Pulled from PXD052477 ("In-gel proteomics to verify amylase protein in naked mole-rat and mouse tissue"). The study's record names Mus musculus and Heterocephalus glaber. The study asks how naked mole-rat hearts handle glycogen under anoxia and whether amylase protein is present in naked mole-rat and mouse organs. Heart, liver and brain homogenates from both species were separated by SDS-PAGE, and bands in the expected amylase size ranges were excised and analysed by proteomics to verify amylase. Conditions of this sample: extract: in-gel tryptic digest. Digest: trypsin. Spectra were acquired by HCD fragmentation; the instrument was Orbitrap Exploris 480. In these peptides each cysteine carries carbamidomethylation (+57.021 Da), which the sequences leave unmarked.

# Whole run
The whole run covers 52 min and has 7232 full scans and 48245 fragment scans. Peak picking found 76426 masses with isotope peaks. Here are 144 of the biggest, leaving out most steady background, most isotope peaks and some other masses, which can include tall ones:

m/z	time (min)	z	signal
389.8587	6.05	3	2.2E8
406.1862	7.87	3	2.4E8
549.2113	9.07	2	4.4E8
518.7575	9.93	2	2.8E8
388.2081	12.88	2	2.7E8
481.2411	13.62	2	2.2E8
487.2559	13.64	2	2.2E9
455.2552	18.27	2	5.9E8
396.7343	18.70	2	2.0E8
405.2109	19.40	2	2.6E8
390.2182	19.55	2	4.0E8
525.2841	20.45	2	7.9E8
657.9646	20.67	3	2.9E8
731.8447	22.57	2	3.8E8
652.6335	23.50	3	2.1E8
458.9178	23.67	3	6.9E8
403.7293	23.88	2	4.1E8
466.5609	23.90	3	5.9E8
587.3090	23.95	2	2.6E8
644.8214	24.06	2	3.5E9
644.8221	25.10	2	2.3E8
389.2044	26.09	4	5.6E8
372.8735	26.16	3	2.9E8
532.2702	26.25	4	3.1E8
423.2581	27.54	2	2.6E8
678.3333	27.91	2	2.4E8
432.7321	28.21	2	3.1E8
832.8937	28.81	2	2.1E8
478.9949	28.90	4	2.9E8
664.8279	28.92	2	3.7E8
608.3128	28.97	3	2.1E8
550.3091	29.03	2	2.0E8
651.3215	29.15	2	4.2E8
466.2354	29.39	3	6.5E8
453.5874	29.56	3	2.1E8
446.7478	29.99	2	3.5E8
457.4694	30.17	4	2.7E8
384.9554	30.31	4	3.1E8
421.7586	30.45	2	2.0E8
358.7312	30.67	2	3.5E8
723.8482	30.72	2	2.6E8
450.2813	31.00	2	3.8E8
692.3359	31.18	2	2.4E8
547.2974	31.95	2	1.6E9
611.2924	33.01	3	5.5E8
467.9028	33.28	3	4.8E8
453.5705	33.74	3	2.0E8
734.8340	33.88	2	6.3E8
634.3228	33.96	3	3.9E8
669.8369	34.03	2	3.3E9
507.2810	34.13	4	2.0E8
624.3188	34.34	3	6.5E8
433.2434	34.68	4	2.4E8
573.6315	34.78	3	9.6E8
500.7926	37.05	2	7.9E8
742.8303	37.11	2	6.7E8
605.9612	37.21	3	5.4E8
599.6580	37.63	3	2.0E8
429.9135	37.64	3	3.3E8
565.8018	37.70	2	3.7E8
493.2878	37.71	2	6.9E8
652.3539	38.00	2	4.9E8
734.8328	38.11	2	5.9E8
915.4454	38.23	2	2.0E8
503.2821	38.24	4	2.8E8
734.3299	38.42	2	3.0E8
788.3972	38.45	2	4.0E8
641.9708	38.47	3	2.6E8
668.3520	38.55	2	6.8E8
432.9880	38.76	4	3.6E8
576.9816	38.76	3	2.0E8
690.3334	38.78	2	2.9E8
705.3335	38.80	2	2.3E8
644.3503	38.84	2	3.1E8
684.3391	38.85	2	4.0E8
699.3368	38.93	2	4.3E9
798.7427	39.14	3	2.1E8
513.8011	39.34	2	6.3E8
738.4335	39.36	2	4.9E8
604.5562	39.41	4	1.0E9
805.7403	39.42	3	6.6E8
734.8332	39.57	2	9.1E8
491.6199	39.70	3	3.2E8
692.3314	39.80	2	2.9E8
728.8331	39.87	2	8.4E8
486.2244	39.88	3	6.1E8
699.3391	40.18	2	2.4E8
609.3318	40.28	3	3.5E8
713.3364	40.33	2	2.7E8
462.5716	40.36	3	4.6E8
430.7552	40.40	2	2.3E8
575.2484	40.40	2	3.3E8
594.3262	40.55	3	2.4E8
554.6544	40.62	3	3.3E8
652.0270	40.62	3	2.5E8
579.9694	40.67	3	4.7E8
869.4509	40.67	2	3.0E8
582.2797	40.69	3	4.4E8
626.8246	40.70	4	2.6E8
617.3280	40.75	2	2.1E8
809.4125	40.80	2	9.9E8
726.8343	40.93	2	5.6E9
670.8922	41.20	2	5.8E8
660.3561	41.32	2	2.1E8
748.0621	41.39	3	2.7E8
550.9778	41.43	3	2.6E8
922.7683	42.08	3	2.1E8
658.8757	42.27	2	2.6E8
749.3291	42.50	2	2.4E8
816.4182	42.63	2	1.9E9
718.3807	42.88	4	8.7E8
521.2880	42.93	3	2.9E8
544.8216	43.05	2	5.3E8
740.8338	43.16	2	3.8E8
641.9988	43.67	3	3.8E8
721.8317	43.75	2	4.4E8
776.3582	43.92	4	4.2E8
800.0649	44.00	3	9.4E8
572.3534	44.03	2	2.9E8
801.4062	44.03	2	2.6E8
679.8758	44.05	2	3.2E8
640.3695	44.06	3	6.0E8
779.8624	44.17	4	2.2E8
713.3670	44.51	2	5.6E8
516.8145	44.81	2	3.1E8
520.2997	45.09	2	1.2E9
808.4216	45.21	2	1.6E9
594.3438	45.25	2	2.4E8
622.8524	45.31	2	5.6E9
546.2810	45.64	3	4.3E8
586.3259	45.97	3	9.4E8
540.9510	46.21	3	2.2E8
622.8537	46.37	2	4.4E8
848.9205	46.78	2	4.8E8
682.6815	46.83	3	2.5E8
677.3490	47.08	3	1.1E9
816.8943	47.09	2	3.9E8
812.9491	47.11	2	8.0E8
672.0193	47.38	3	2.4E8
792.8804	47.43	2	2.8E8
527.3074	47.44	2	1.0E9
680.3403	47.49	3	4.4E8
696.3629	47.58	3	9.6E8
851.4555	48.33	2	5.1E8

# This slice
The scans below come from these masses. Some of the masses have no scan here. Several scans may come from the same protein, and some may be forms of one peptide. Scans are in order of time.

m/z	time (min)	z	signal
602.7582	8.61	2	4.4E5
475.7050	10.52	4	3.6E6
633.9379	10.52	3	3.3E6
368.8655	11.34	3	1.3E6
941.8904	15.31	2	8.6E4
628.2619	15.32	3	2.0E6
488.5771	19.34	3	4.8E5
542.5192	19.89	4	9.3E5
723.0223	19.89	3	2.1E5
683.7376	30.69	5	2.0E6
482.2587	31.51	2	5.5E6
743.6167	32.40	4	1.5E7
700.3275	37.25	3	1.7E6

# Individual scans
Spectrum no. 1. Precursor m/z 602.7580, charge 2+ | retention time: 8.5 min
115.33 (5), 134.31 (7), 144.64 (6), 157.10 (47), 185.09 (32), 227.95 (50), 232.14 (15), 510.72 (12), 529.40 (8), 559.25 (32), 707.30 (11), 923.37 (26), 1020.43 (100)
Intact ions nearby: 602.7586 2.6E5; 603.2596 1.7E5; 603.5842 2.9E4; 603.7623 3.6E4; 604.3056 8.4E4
Best candidate: SPPSESEGSDGR
P(correct): 0.90
Also possible: n/a
From: Phosphatidylinositol 5-phosphate 4-kinase type-2 gamma (GW7_04681, G5BEC8, Heterocephalus glaber)
Peaks accounted for:
115.33 5 unknown
134.31 7 unknown
144.64 6 unknown
157.10 47 a2
185.09 32 b2
227.95 50 unknown
232.14 15 y2
510.72 12 y10++
529.40 8 unknown
559.25 32 y11++
707.30 11 y7
923.37 26 y9
1020.43 100 y10

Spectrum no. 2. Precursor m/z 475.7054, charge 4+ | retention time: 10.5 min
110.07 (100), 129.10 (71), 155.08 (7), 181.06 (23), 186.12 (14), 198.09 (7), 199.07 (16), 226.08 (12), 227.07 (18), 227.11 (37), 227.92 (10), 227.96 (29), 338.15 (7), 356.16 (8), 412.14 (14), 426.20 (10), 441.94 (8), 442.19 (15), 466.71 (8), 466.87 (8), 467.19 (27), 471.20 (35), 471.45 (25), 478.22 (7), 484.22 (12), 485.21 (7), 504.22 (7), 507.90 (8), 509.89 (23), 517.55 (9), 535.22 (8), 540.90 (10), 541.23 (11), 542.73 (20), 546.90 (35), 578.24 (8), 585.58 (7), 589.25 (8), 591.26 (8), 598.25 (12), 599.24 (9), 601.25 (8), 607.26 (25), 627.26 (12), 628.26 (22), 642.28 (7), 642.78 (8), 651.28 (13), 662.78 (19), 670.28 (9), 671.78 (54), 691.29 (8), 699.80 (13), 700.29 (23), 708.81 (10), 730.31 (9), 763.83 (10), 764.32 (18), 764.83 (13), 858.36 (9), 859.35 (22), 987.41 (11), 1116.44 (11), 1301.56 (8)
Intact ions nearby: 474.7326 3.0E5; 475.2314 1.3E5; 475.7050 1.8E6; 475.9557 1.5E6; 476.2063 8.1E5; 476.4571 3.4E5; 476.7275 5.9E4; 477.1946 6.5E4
Best candidate: QDEGKEEEREADQEHA
P(correct): 0.99
Also possible: n/a
From: Neuromodulin (GAP43, A0A0P6J110, Heterocephalus glaber)
Peaks accounted for:
110.07 100 H immonium
129.10 71 unknown
155.08 7 unknown
181.06 23 unknown
186.12 14 int GK
198.09 7 unknown
199.07 16 unknown
226.08 12 b2-H2O
227.07 18 b2-NH3
227.11 37 y2
227.92 10 unknown
227.96 29 unknown
338.15 7 y3-H2O
356.16 8 y3
412.14 14 b4-H2O
426.20 10 unknown
441.94 8 unknown
442.19 15 unknown
466.71 8 unknown
466.87 8 unknown
467.19 27 y4-NH3
471.20 35 precursor-H2O++++
471.45 25 precursor-NH3++++
478.22 7 y8++
484.22 12 y4
485.21 7 unknown
504.22 7 unknown
507.90 8 unknown
509.89 23 y13+++
517.55 9 unknown
535.22 8 unknown
540.90 10 unknown
541.23 11 b5-NH3
542.73 20 y9++
546.90 35 unknown
578.24 8 unknown
585.58 7 unknown
589.25 8 unknown
591.26 8 y15+++
598.25 12 y10-H2O++
599.24 9 y5
601.25 8 unknown
607.26 25 y10++
627.26 12 unknown
628.26 22 unknown
642.28 7 b11-H2O++
642.78 8 b11-NH3++
651.28 13 b11++
662.78 19 y11-H2O++
670.28 9 y6
671.78 54 y11++
691.29 8 unknown
699.80 13 b12-H2O++
700.29 23 b12-NH3++
708.81 10 b12++
730.31 9 unknown
763.83 10 b13-H2O++
764.32 18 b13-NH3++
764.83 13 unknown
858.36 9 unknown
859.35 22 unknown
987.41 11 unknown
1116.44 11 unknown
1301.56 8 b11

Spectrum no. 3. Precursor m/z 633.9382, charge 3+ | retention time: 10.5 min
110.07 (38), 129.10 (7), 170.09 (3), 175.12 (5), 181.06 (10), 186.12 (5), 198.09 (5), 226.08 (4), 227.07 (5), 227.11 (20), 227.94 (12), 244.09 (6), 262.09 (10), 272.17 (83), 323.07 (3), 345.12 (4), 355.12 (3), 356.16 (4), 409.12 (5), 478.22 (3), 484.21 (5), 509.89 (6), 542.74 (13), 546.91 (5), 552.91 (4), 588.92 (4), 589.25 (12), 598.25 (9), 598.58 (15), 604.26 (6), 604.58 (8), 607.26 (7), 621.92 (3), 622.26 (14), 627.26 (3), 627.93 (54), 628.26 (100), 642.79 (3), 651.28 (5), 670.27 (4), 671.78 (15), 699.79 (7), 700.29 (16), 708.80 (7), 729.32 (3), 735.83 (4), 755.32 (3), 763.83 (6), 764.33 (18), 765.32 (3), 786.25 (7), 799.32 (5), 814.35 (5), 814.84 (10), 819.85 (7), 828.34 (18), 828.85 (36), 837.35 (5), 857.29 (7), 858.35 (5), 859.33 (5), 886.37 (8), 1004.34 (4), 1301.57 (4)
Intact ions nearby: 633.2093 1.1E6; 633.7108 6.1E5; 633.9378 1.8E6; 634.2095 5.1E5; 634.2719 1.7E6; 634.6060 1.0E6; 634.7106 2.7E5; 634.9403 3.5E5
Same neutral mass as scan 2, in a different charge state and at about the same time. Recurring here: that scan's y3, y4, y6, y8++, y9++, y10++, y11++ and y13+++.
Best candidate: QDEGKEEEREADQEHA
P(correct): 0.99
Also possible: n/a
From: Neuromodulin (GAP43, A0A0P6J110, Heterocephalus glaber)
Peaks accounted for:
110.07 38 H immonium
129.10 7 unknown
170.09 3 unknown
175.12 5 unknown
181.06 10 unknown
186.12 5 int GK
198.09 5 unknown
226.08 4 b2-H2O
227.07 5 b2-NH3
227.11 20 y2
227.94 12 unknown
244.09 6 b2
262.09 10 unknown
272.17 83 unknown
323.07 3 unknown
345.12 4 unknown
355.12 3 b3-H2O
356.16 4 y3
409.12 5 unknown
478.22 3 y8++
484.21 5 y4
509.89 6 y13+++
542.74 13 y9++
546.91 5 unknown
552.91 4 y14+++
588.92 4 unknown
589.25 12 unknown
598.25 9 y10-H2O++
598.58 15 unknown
604.26 6 unknown
604.58 8 unknown
607.26 7 y10++
621.92 3 unknown
622.26 14 unknown
627.26 3 unknown
627.93 54 precursor-H2O+++
628.26 100 precursor-NH3+++
642.79 3 unknown
651.28 5 b11++
670.27 4 y6
671.78 15 y11++
699.79 7 b12-H2O++
700.29 16 b12-NH3++
708.80 7 b12++
729.32 3 unknown
735.83 4 y12++
755.32 3 y13-H2O++
763.83 6 b13-H2O++
764.33 18 y13++
765.32 3 unknown
786.25 7 unknown
799.32 5 y7
814.35 5 unknown
814.84 10 unknown
819.85 7 y14-H2O++
828.34 18 b14-H2O++
828.85 36 y14++
837.35 5 b14++
857.29 7 unknown
858.35 5 unknown
859.33 5 unknown
886.37 8 y15++
1004.34 4 unknown
1301.57 4 b11

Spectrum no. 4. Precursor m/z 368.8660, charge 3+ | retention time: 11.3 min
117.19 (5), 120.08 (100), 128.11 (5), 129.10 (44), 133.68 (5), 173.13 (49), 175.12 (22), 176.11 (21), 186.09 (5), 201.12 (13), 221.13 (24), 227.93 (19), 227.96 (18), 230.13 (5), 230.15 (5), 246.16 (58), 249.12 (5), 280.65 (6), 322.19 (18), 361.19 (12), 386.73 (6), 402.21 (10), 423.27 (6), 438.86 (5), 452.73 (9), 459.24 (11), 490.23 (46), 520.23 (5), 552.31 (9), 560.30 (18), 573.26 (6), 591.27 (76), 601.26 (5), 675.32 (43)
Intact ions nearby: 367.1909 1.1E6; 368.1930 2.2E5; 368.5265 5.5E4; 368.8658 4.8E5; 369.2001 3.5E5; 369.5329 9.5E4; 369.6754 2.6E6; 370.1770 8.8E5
Best candidate: TVTKDTHFR
P(correct): 0.99
Also possible: n/a
From: Cytochrome P450 (LOC101712634, G5C9V9, Heterocephalus glaber)
Peaks accounted for:
117.19 5 unknown
120.08 100 F immonium
128.11 5 unknown
129.10 44 unknown
133.68 5 unknown
173.13 49 a2
175.12 22 y1
176.11 21 unknown
186.09 5 unknown
201.12 13 b2
221.13 24 unknown
227.93 19 unknown
227.96 18 unknown
230.13 5 y3++
230.15 5 int TK
246.16 58 unknown
249.12 5 unknown
280.65 6 y4++
322.19 18 y2
361.19 12 unknown
386.73 6 unknown
402.21 10 y6++
423.27 6 unknown
438.86 5 unknown
452.73 9 y7++
459.24 11 y3
490.23 46 unknown
520.23 5 unknown
552.31 9 unknown
560.30 18 y4
573.26 6 unknown
591.27 76 unknown
601.26 5 unknown
675.32 43 y5

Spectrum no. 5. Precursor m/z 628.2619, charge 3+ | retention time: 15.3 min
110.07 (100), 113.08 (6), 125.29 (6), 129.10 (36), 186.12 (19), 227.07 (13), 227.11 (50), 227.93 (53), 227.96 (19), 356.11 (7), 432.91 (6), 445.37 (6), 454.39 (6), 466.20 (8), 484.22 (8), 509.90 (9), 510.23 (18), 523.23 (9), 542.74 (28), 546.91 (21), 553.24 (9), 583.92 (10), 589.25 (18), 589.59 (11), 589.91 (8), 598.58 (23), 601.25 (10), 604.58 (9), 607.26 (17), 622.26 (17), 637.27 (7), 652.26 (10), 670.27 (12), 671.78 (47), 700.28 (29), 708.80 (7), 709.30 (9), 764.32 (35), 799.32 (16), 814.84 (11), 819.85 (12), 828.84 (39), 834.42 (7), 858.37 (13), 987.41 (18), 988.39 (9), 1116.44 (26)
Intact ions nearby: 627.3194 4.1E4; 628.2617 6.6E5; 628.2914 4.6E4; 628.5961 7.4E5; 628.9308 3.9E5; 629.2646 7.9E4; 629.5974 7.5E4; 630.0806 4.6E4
Relative to scan 2, this peptide measures about 17.03 Da lighter. The peaks in common include that scan's y2, y4, y11++ and y13+++. Moved by the same mass, divided by the ion's charge: scan 2's b12++ to 700.28.
Best candidate: [-17.0265]-QDEGKEEEREADQEHA
P(correct): 0.99
Also possible: n/a
From: Neuromodulin (GAP43, A0A0P6J110, Heterocephalus glaber)
Peaks accounted for:
110.07 100 H immonium
113.08 6 unknown
125.29 6 unknown
129.10 36 unknown
186.12 19 int GK
227.07 13 b2
227.11 50 y2
227.93 53 unknown
227.96 19 unknown
356.11 7 b3
432.91 6 unknown
445.37 6 unknown
454.39 6 unknown
466.20 8 y4-H2O
484.22 8 y4
509.90 9 y13+++
510.23 18 unknown
523.23 9 b5-H2O
542.74 28 b9++
546.91 21 unknown
553.24 9 unknown
583.92 10 unknown
589.25 18 unknown
589.59 11 unknown
589.91 8 unknown
598.58 23 unknown
601.25 10 unknown
604.58 9 unknown
607.26 17 b10++
622.26 17 precursor-H2O+++
637.27 7 unknown
652.26 10 b6-H2O
670.27 12 b6
671.78 47 y11++
700.28 29 b12++
708.80 7 unknown
709.30 9 unknown
764.32 35 b13++
799.32 16 b7
814.84 11 unknown
819.85 12 y14-H2O++
828.84 39 b14++
834.42 7 unknown
858.37 13 unknown
987.41 18 unknown
988.39 9 unknown
1116.44 26 unknown

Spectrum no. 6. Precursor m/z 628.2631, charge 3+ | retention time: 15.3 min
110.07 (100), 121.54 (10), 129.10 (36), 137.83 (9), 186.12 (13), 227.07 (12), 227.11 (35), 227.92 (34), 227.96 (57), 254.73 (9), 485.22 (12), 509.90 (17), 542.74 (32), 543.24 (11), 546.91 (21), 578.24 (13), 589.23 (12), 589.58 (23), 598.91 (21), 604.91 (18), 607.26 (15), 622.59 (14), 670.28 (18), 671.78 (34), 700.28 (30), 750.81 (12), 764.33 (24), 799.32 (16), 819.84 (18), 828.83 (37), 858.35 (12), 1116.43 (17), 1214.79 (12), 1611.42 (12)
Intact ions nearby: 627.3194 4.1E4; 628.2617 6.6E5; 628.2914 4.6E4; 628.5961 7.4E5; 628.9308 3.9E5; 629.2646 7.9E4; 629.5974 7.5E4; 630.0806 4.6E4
Same precursor as scan 5 and at about the same time. Shared peaks include scan 5's b9++, b10++, b12++, b13++, b14++, y2, y11++ and y13+++.
Best candidate: [-17.0265]-QDEGKEEEREADQEHA
P(correct): 0.99
Also possible: n/a
From: Neuromodulin (GAP43, A0A0P6J110, Heterocephalus glaber)
Peaks accounted for:
110.07 100 H immonium
121.54 10 unknown
129.10 36 unknown
137.83 9 unknown
186.12 13 int GK
227.07 12 b2
227.11 35 y2
227.92 34 unknown
227.96 57 unknown
254.73 9 unknown
485.22 12 unknown
509.90 17 y13+++
542.74 32 b9++
543.24 11 unknown
546.91 21 unknown
578.24 13 unknown
589.23 12 unknown
589.58 23 unknown
598.91 21 unknown
604.91 18 unknown
607.26 15 b10++
622.59 14 precursor-NH3+++
670.28 18 b6
671.78 34 y11++
700.28 30 b12++
750.81 12 unknown
764.33 24 b13++
799.32 16 b7
819.84 18 b14-H2O++
828.83 37 b14++
858.35 12 unknown
1116.43 17 unknown
1214.79 12 unknown
1611.42 12 unknown

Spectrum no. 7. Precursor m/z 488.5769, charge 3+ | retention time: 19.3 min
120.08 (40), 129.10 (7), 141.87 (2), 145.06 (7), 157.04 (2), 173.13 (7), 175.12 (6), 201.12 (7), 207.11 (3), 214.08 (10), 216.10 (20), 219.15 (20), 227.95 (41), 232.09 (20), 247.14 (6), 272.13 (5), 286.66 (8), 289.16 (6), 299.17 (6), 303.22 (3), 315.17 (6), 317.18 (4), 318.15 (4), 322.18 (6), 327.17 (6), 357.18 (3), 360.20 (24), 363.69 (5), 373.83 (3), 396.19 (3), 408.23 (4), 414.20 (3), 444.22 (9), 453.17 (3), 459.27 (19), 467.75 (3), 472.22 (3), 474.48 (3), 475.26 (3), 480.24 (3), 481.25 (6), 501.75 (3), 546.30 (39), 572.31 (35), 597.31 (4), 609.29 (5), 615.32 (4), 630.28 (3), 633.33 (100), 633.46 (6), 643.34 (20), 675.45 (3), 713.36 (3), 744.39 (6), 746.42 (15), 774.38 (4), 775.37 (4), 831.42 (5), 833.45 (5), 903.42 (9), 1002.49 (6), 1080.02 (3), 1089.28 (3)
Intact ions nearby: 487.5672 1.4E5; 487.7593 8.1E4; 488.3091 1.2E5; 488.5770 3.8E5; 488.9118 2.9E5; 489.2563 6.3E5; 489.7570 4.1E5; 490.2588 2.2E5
Best candidate: FVSQVESDPGDRK
P(correct): 0.99
Also possible: n/a
From: Phosphotransferase (Gck, G5BIK4, Heterocephalus glaber)
Peaks accounted for:
120.08 40 F immonium
129.10 7 y1-H2O
141.87 2 unknown
145.06 7 unknown
157.04 2 unknown
173.13 7 unknown
175.12 6 unknown
201.12 7 unknown
207.11 3 unknown
214.08 10 unknown
216.10 20 unknown
219.15 20 a2
227.95 41 unknown
232.09 20 unknown
247.14 6 b2
272.13 5 unknown
286.66 8 y5++
289.16 6 unknown
299.17 6 unknown
303.22 3 y2
315.17 6 int VSQ
317.18 4 unknown
318.15 4 unknown
322.18 6 unknown
327.17 6 unknown
357.18 3 int QVE
360.20 24 unknown
363.69 5 unknown
373.83 3 unknown
396.19 3 unknown
408.23 4 unknown
414.20 3 unknown
444.22 9 b4-H2O
453.17 3 unknown
459.27 19 unknown
467.75 3 unknown
472.22 3 unknown
474.48 3 unknown
475.26 3 y4
480.24 3 unknown
481.25 6 unknown
501.75 3 y9++
546.30 39 unknown
572.31 35 y5
597.31 4 unknown
609.29 5 y11++
615.32 4 unknown
630.28 3 unknown
633.33 100 unknown
633.46 6 unknown
643.34 20 unknown
675.45 3 unknown
713.36 3 unknown
744.39 6 unknown
746.42 15 unknown
774.38 4 y7
775.37 4 unknown
831.42 5 unknown
833.45 5 unknown
903.42 9 y8
1002.49 6 y9
1080.02 3 unknown
1089.28 3 unknown
Probable second peptide in the scan: SGSLSSVAGGR/2 at m/z 489.26, with b2 145.06, y1 175.12, b3 232.09, y3 289.16, y4 360.20, y5 459.27, y6 546.30, y7 633.33, y9 833.45

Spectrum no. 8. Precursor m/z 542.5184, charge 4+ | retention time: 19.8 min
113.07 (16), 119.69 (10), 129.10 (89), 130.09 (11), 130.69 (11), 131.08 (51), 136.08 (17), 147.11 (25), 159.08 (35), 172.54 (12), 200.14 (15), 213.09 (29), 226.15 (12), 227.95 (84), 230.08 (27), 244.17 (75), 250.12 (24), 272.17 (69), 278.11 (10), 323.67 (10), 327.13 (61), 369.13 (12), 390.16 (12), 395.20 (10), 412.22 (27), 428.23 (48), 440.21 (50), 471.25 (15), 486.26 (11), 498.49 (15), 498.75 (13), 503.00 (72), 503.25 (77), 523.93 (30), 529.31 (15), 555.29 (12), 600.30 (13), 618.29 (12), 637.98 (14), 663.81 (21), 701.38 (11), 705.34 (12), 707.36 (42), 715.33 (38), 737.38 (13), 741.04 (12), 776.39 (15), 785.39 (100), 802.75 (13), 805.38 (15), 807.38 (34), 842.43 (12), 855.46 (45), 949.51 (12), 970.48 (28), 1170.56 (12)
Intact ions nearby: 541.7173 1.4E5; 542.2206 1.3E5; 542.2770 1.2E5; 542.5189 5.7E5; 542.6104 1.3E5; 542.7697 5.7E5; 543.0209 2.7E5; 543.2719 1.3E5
Best candidate: ASPDNLPSSKAEDGPAKEEPK
P(correct): 0.90
Also possible: n/a
From: Neuromodulin (GAP43, A0A0P6J110, Heterocephalus glaber)
Peaks accounted for:
113.07 16 unknown
119.69 10 unknown
129.10 89 y1-H2O
130.09 11 y1-NH3
130.69 11 unknown
131.08 51 a2
136.08 17 unknown
147.11 25 y1
159.08 35 b2
172.54 12 unknown
200.14 15 unknown
213.09 29 unknown
226.15 12 y2-H2O
227.95 84 unknown
230.08 27 unknown
244.17 75 y2
250.12 24 unknown
272.17 69 unknown
278.11 10 unknown
323.67 10 unknown
327.13 61 int PDN
369.13 12 unknown
390.16 12 unknown
395.20 10 unknown
412.22 27 int NLPS
428.23 48 y8++
440.21 50 int PDNL
471.25 15 unknown
486.26 11 unknown
498.49 15 unknown
498.75 13 unknown
503.00 72 y19++++
503.25 77 y19++++ 13C
523.93 30 y15+++
529.31 15 unknown
555.29 12 unknown
600.30 13 int PSSKAE
618.29 12 unknown
637.98 14 y18+++
663.81 21 unknown
701.38 11 y6
705.34 12 unknown
707.36 42 unknown
715.33 38 unknown
737.38 13 unknown
741.04 12 unknown
776.39 15 y15-H2O++
785.39 100 y15++
802.75 13 unknown
805.38 15 unknown
807.38 34 unknown
842.43 12 unknown
855.46 45 y8
949.51 12 unknown
970.48 28 y9
1170.56 12 y11

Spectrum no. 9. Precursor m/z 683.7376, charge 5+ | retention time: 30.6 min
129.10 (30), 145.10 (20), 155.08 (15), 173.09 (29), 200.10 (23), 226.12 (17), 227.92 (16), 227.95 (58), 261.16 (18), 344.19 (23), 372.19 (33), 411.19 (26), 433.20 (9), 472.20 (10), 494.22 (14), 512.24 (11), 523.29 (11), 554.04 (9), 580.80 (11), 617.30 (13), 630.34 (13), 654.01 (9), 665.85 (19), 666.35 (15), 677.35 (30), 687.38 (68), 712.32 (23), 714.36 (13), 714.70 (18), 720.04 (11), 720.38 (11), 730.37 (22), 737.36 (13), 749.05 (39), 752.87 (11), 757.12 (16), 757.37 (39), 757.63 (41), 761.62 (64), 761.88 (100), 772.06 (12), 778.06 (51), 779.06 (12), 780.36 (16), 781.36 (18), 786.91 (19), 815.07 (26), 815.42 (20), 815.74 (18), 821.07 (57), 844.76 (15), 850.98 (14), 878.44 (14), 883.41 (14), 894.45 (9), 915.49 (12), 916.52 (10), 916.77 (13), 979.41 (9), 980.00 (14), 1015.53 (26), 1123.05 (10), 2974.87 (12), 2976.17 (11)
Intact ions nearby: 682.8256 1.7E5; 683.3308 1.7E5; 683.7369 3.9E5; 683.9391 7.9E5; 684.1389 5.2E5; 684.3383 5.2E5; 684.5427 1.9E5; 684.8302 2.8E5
Best candidate: ATAQPPTDTAESSQAEEKLEAVDETKPKESAR
P(correct): 0.99
Also possible: n/a
From: Neuromodulin (GAP43, A0A0P6J110, Heterocephalus glaber)
Peaks accounted for:
129.10 30 unknown
145.10 20 a2
155.08 15 b2-H2O
173.09 29 b2
200.10 23 int AQ
226.12 17 b3-H2O
227.92 16 unknown
227.95 58 unknown
261.16 18 unknown
344.19 23 y6++
372.19 33 b4
411.19 26 int PPTD
433.20 9 unknown
472.20 10 unknown
494.22 14 unknown
512.24 11 int PPTDT
523.29 11 y9++
554.04 9 unknown
580.80 11 y10++
617.30 13 unknown
630.34 13 y11++
654.01 9 unknown
665.85 19 y12++
666.35 15 unknown
677.35 30 y18+++
687.38 68 y6
712.32 23 unknown
714.36 13 unknown
714.70 18 unknown
720.04 11 y19+++
720.38 11 unknown
730.37 22 y13++
737.36 13 unknown
749.05 39 y20+++
752.87 11 unknown
757.12 16 unknown
757.37 39 unknown
757.63 41 unknown
761.62 64 unknown
761.88 100 unknown
772.06 12 unknown
778.06 51 y21+++
779.06 12 unknown
780.36 16 unknown
781.36 18 unknown
786.91 19 y14++
815.07 26 unknown
815.42 20 unknown
815.74 18 unknown
821.07 57 y22+++
844.76 15 y23+++
850.98 14 y15++
878.44 14 y24+++
883.41 14 b9
894.45 9 unknown
915.49 12 y16++
916.52 10 y8
916.77 13 y25+++
979.41 9 unknown
980.00 14 y17++
1015.53 26 y18++
1123.05 10 y20++
2974.87 12 unknown
2976.17 11 unknown

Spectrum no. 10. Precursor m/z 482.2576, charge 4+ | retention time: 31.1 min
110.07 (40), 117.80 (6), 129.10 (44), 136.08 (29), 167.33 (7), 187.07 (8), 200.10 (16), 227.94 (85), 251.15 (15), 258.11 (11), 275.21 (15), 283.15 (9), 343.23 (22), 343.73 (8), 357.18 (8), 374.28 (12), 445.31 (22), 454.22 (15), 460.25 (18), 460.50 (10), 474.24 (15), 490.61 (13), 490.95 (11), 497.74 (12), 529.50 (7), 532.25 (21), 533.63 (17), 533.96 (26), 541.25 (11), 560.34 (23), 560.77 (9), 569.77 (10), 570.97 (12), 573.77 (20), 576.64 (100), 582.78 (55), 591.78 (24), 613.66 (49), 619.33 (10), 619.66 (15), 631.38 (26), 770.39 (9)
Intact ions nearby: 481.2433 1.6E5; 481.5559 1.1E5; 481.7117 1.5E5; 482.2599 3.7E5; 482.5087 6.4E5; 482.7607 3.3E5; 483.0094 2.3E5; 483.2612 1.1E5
Best candidate: HLNLEYHSSTIADAVKK
P(correct): 0.99
Also possible: n/a
From: Isocitrate dehydrogenase [NAD] subunit, mitochondrial (IDH3B, A0A0P6JA64, Heterocephalus glaber)
Peaks accounted for:
110.07 40 H immonium
117.80 6 unknown
129.10 44 y1-H2O
136.08 29 Y immonium
167.33 7 unknown
187.07 8 unknown
200.10 16 unknown
227.94 85 unknown
251.15 15 b2
258.11 11 int ADA
275.21 15 y2
283.15 9 unknown
343.23 22 unknown
343.73 8 unknown
357.18 8 unknown
374.28 12 y3
445.31 22 y4
454.22 15 b7++
460.25 18 unknown
460.50 10 unknown
474.24 15 unknown
490.61 13 unknown
490.95 11 unknown
497.74 12 b8++
529.50 7 unknown
532.25 21 b9-H2O++
533.63 17 unknown
533.96 26 unknown
541.25 11 b9++
560.34 23 y5
560.77 9 unknown
569.77 10 unknown
570.97 12 unknown
573.77 20 unknown
576.64 100 unknown
582.78 55 b10-H2O++
591.78 24 b10++
613.66 49 unknown
619.33 10 unknown
619.66 15 unknown
631.38 26 y6
770.39 9 b6

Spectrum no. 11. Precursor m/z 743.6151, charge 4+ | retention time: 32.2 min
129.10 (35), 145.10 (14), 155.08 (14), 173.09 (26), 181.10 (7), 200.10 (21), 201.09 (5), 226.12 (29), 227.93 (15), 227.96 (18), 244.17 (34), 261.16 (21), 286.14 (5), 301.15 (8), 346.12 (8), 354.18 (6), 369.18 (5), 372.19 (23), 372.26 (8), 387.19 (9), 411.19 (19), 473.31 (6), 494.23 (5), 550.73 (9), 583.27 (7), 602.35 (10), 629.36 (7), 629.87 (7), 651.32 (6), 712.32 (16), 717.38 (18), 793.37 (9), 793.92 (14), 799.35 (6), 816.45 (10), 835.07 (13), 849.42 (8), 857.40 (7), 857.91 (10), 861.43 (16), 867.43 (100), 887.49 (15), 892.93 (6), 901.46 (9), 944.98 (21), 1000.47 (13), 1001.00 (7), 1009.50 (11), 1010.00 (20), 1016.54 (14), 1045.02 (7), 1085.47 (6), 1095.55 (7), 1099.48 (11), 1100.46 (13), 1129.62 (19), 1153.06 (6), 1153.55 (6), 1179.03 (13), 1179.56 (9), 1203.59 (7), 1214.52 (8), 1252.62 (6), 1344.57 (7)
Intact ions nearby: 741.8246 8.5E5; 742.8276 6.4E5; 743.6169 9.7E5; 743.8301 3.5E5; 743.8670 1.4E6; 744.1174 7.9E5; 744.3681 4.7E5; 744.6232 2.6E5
Compared with scan 9, this peptide measures about 443.22 Da lighter. Recurring here: scan 9's b2 and b4. Moved by the same mass, divided by the ion's charge: scan 9's y6 to 244.17 (y2 here), y15++ to 629.36 (y11++ here), y18++ to 793.92 (y14++ here), y20++ to 901.46 (y16++ here).
Best candidate: ATAQPPTDTAESSQAEEKLEAVDETKPK
P(correct): 0.99
Also possible: n/a
From: Neuromodulin (GAP43, A0A0P6J110, Heterocephalus glaber)
Peaks accounted for:
129.10 35 y1-H2O
145.10 14 a2
155.08 14 b2-H2O
173.09 26 b2
181.10 7 unknown
200.10 21 int AQ
201.09 5 int AE
226.12 29 b3-H2O
227.93 15 unknown
227.96 18 unknown
244.17 34 y2
261.16 21 unknown
286.14 5 int AVD
301.15 8 int TAQ
346.12 8 int DET
354.18 6 b4-H2O
369.18 5 int EEK-H2O
372.19 23 b4
372.26 8 y3
387.19 9 int EEK
411.19 19 int PPTD
473.31 6 y4
494.23 5 unknown
550.73 9 unknown
583.27 7 unknown
602.35 10 y5
629.36 7 y11++
629.87 7 unknown
651.32 6 unknown
712.32 16 unknown
717.38 18 y6
793.37 9 unknown
793.92 14 y14++
799.35 6 unknown
816.45 10 y7
835.07 13 y23+++
849.42 8 y15-NH3++
857.40 7 unknown
857.91 10 unknown
861.43 16 unknown
867.43 100 y24+++
887.49 15 y8
892.93 6 unknown
901.46 9 y16++
944.98 21 y17++
1000.47 13 unknown
1001.00 7 y18-NH3++
1009.50 11 y18++
1010.00 20 y18++ 13C
1016.54 14 y9
1045.02 7 y19++
1085.47 6 unknown
1095.55 7 y20++
1099.48 11 unknown
1100.46 13 unknown
1129.62 19 y10
1153.06 6 y21++
1153.55 6 unknown
1179.03 13 unknown
1179.56 9 unknown
1203.59 7 y22++
1214.52 8 unknown
1252.62 6 unknown
1344.57 7 unknown

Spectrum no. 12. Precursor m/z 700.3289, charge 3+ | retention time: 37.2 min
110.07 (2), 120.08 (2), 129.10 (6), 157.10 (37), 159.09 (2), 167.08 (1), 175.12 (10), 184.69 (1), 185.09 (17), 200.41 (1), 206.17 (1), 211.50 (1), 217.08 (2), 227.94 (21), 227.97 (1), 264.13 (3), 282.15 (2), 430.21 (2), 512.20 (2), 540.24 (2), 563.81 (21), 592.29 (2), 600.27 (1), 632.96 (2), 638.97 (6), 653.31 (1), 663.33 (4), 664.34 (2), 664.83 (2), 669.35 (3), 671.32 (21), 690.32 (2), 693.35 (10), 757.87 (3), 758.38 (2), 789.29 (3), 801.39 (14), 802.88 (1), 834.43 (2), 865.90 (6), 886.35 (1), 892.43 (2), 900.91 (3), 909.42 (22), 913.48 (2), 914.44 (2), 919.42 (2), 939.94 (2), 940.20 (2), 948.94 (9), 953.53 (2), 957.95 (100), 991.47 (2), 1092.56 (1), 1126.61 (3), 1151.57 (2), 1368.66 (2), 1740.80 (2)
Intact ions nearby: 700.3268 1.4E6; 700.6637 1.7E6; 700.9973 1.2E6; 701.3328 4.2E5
Compared with scan 1, the neutral mass is about 894.46 Da heavier. Recurring here: scan 1's b2. Moved by the same mass, divided by the ion's charge: scan 1's y2 to 1126.61 (y9 here), y10++ to 957.95 (y17++ here).
Best candidate: SPPSESEGSDGRFLISYDR
P(correct): 0.99
Also possible: n/a
From: Phosphatidylinositol 5-phosphate 4-kinase type-2 gamma (GW7_04681, G5BEC8, Heterocephalus glaber)
Peaks accounted for:
110.07 2 unknown
120.08 2 F immonium
129.10 6 unknown
157.10 37 a2
159.09 2 unknown
167.08 1 b2-H2O
175.12 10 y1
184.69 1 unknown
185.09 17 b2
200.41 1 unknown
206.17 1 unknown
211.50 1 unknown
217.08 2 int SE
227.94 21 unknown
227.97 1 unknown
264.13 3 b3-H2O
282.15 2 b3
430.21 2 unknown
512.20 2 unknown
540.24 2 y4
563.81 21 y9++
592.29 2 unknown
600.27 1 unknown
632.96 2 unknown
638.97 6 y17+++
653.31 1 unknown
663.33 4 unknown
664.34 2 unknown
664.83 2 y11++
669.35 3 unknown
671.32 21 y18+++
690.32 2 unknown
693.35 10 y12++
757.87 3 y13++
758.38 2 unknown
789.29 3 unknown
801.39 14 y14++
802.88 1 unknown
834.43 2 unknown
865.90 6 y15++
886.35 1 unknown
892.43 2 unknown
900.91 3 y16-NH3++
909.42 22 y16++
913.48 2 y7
914.44 2 unknown
919.42 2 unknown
939.94 2 unknown
940.20 2 unknown
948.94 9 y17-H2O++
953.53 2 unknown
957.95 100 y17++
991.47 2 unknown
1092.56 1 unknown
1126.61 3 y9
1151.57 2 unknown
1368.66 2 y12-NH3
1740.80 2 unknown

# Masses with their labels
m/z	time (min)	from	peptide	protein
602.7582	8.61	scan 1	SPPSESEGSDGR	Phosphatidylinositol 5-phosphate 4-kinase type-2 gamma (G5BEC8)
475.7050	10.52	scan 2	QDEGKEEEREADQEHA	GAP43
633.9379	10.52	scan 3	QDEGKEEEREADQEHA	GAP43
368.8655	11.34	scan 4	TVTKDTHFR	Cytochrome P450 (G5C9V9)
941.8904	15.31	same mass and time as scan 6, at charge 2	[-17.0265]-QDEGKEEEREADQEHA	GAP43
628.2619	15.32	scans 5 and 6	[-17.0265]-QDEGKEEEREADQEHA	GAP43
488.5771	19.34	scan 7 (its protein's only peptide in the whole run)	FVSQVESDPGDRK	Gck (rests on one peptide)
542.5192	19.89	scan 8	ASPDNLPSSKAEDGPAKEEPK	GAP43
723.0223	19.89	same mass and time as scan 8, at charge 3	ASPDNLPSSKAEDGPAKEEPK	GAP43
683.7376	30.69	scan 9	ATAQPPTDTAESSQAEEKLEAVDETKPKESAR	GAP43
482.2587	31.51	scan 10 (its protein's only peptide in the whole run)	HLNLEYHSSTIADAVKK	IDH3B (rests on one peptide)
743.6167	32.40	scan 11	ATAQPPTDTAESSQAEEKLEAVDETKPK	GAP43
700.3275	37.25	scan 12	SPPSESEGSDGRFLISYDR	Phosphatidylinositol 5-phosphate 4-kinase type-2 gamma (G5BEC8)

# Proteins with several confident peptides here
- Scans 1 and 12: 2 peptides of Phosphatidylinositol 5-phosphate 4-kinase type-2 gamma (GW7_04681, G5BEC8, Heterocephalus glaber). These scans cover residues 128-146 of its 428 residues.
- Scans 2, 3, 5, 6, 8, 9 and 11: 4 peptides of Neuromodulin (GAP43, A0A0P6J110, Heterocephalus glaber). These scans cover residues 148-168 and 194-241 of its 241 residues.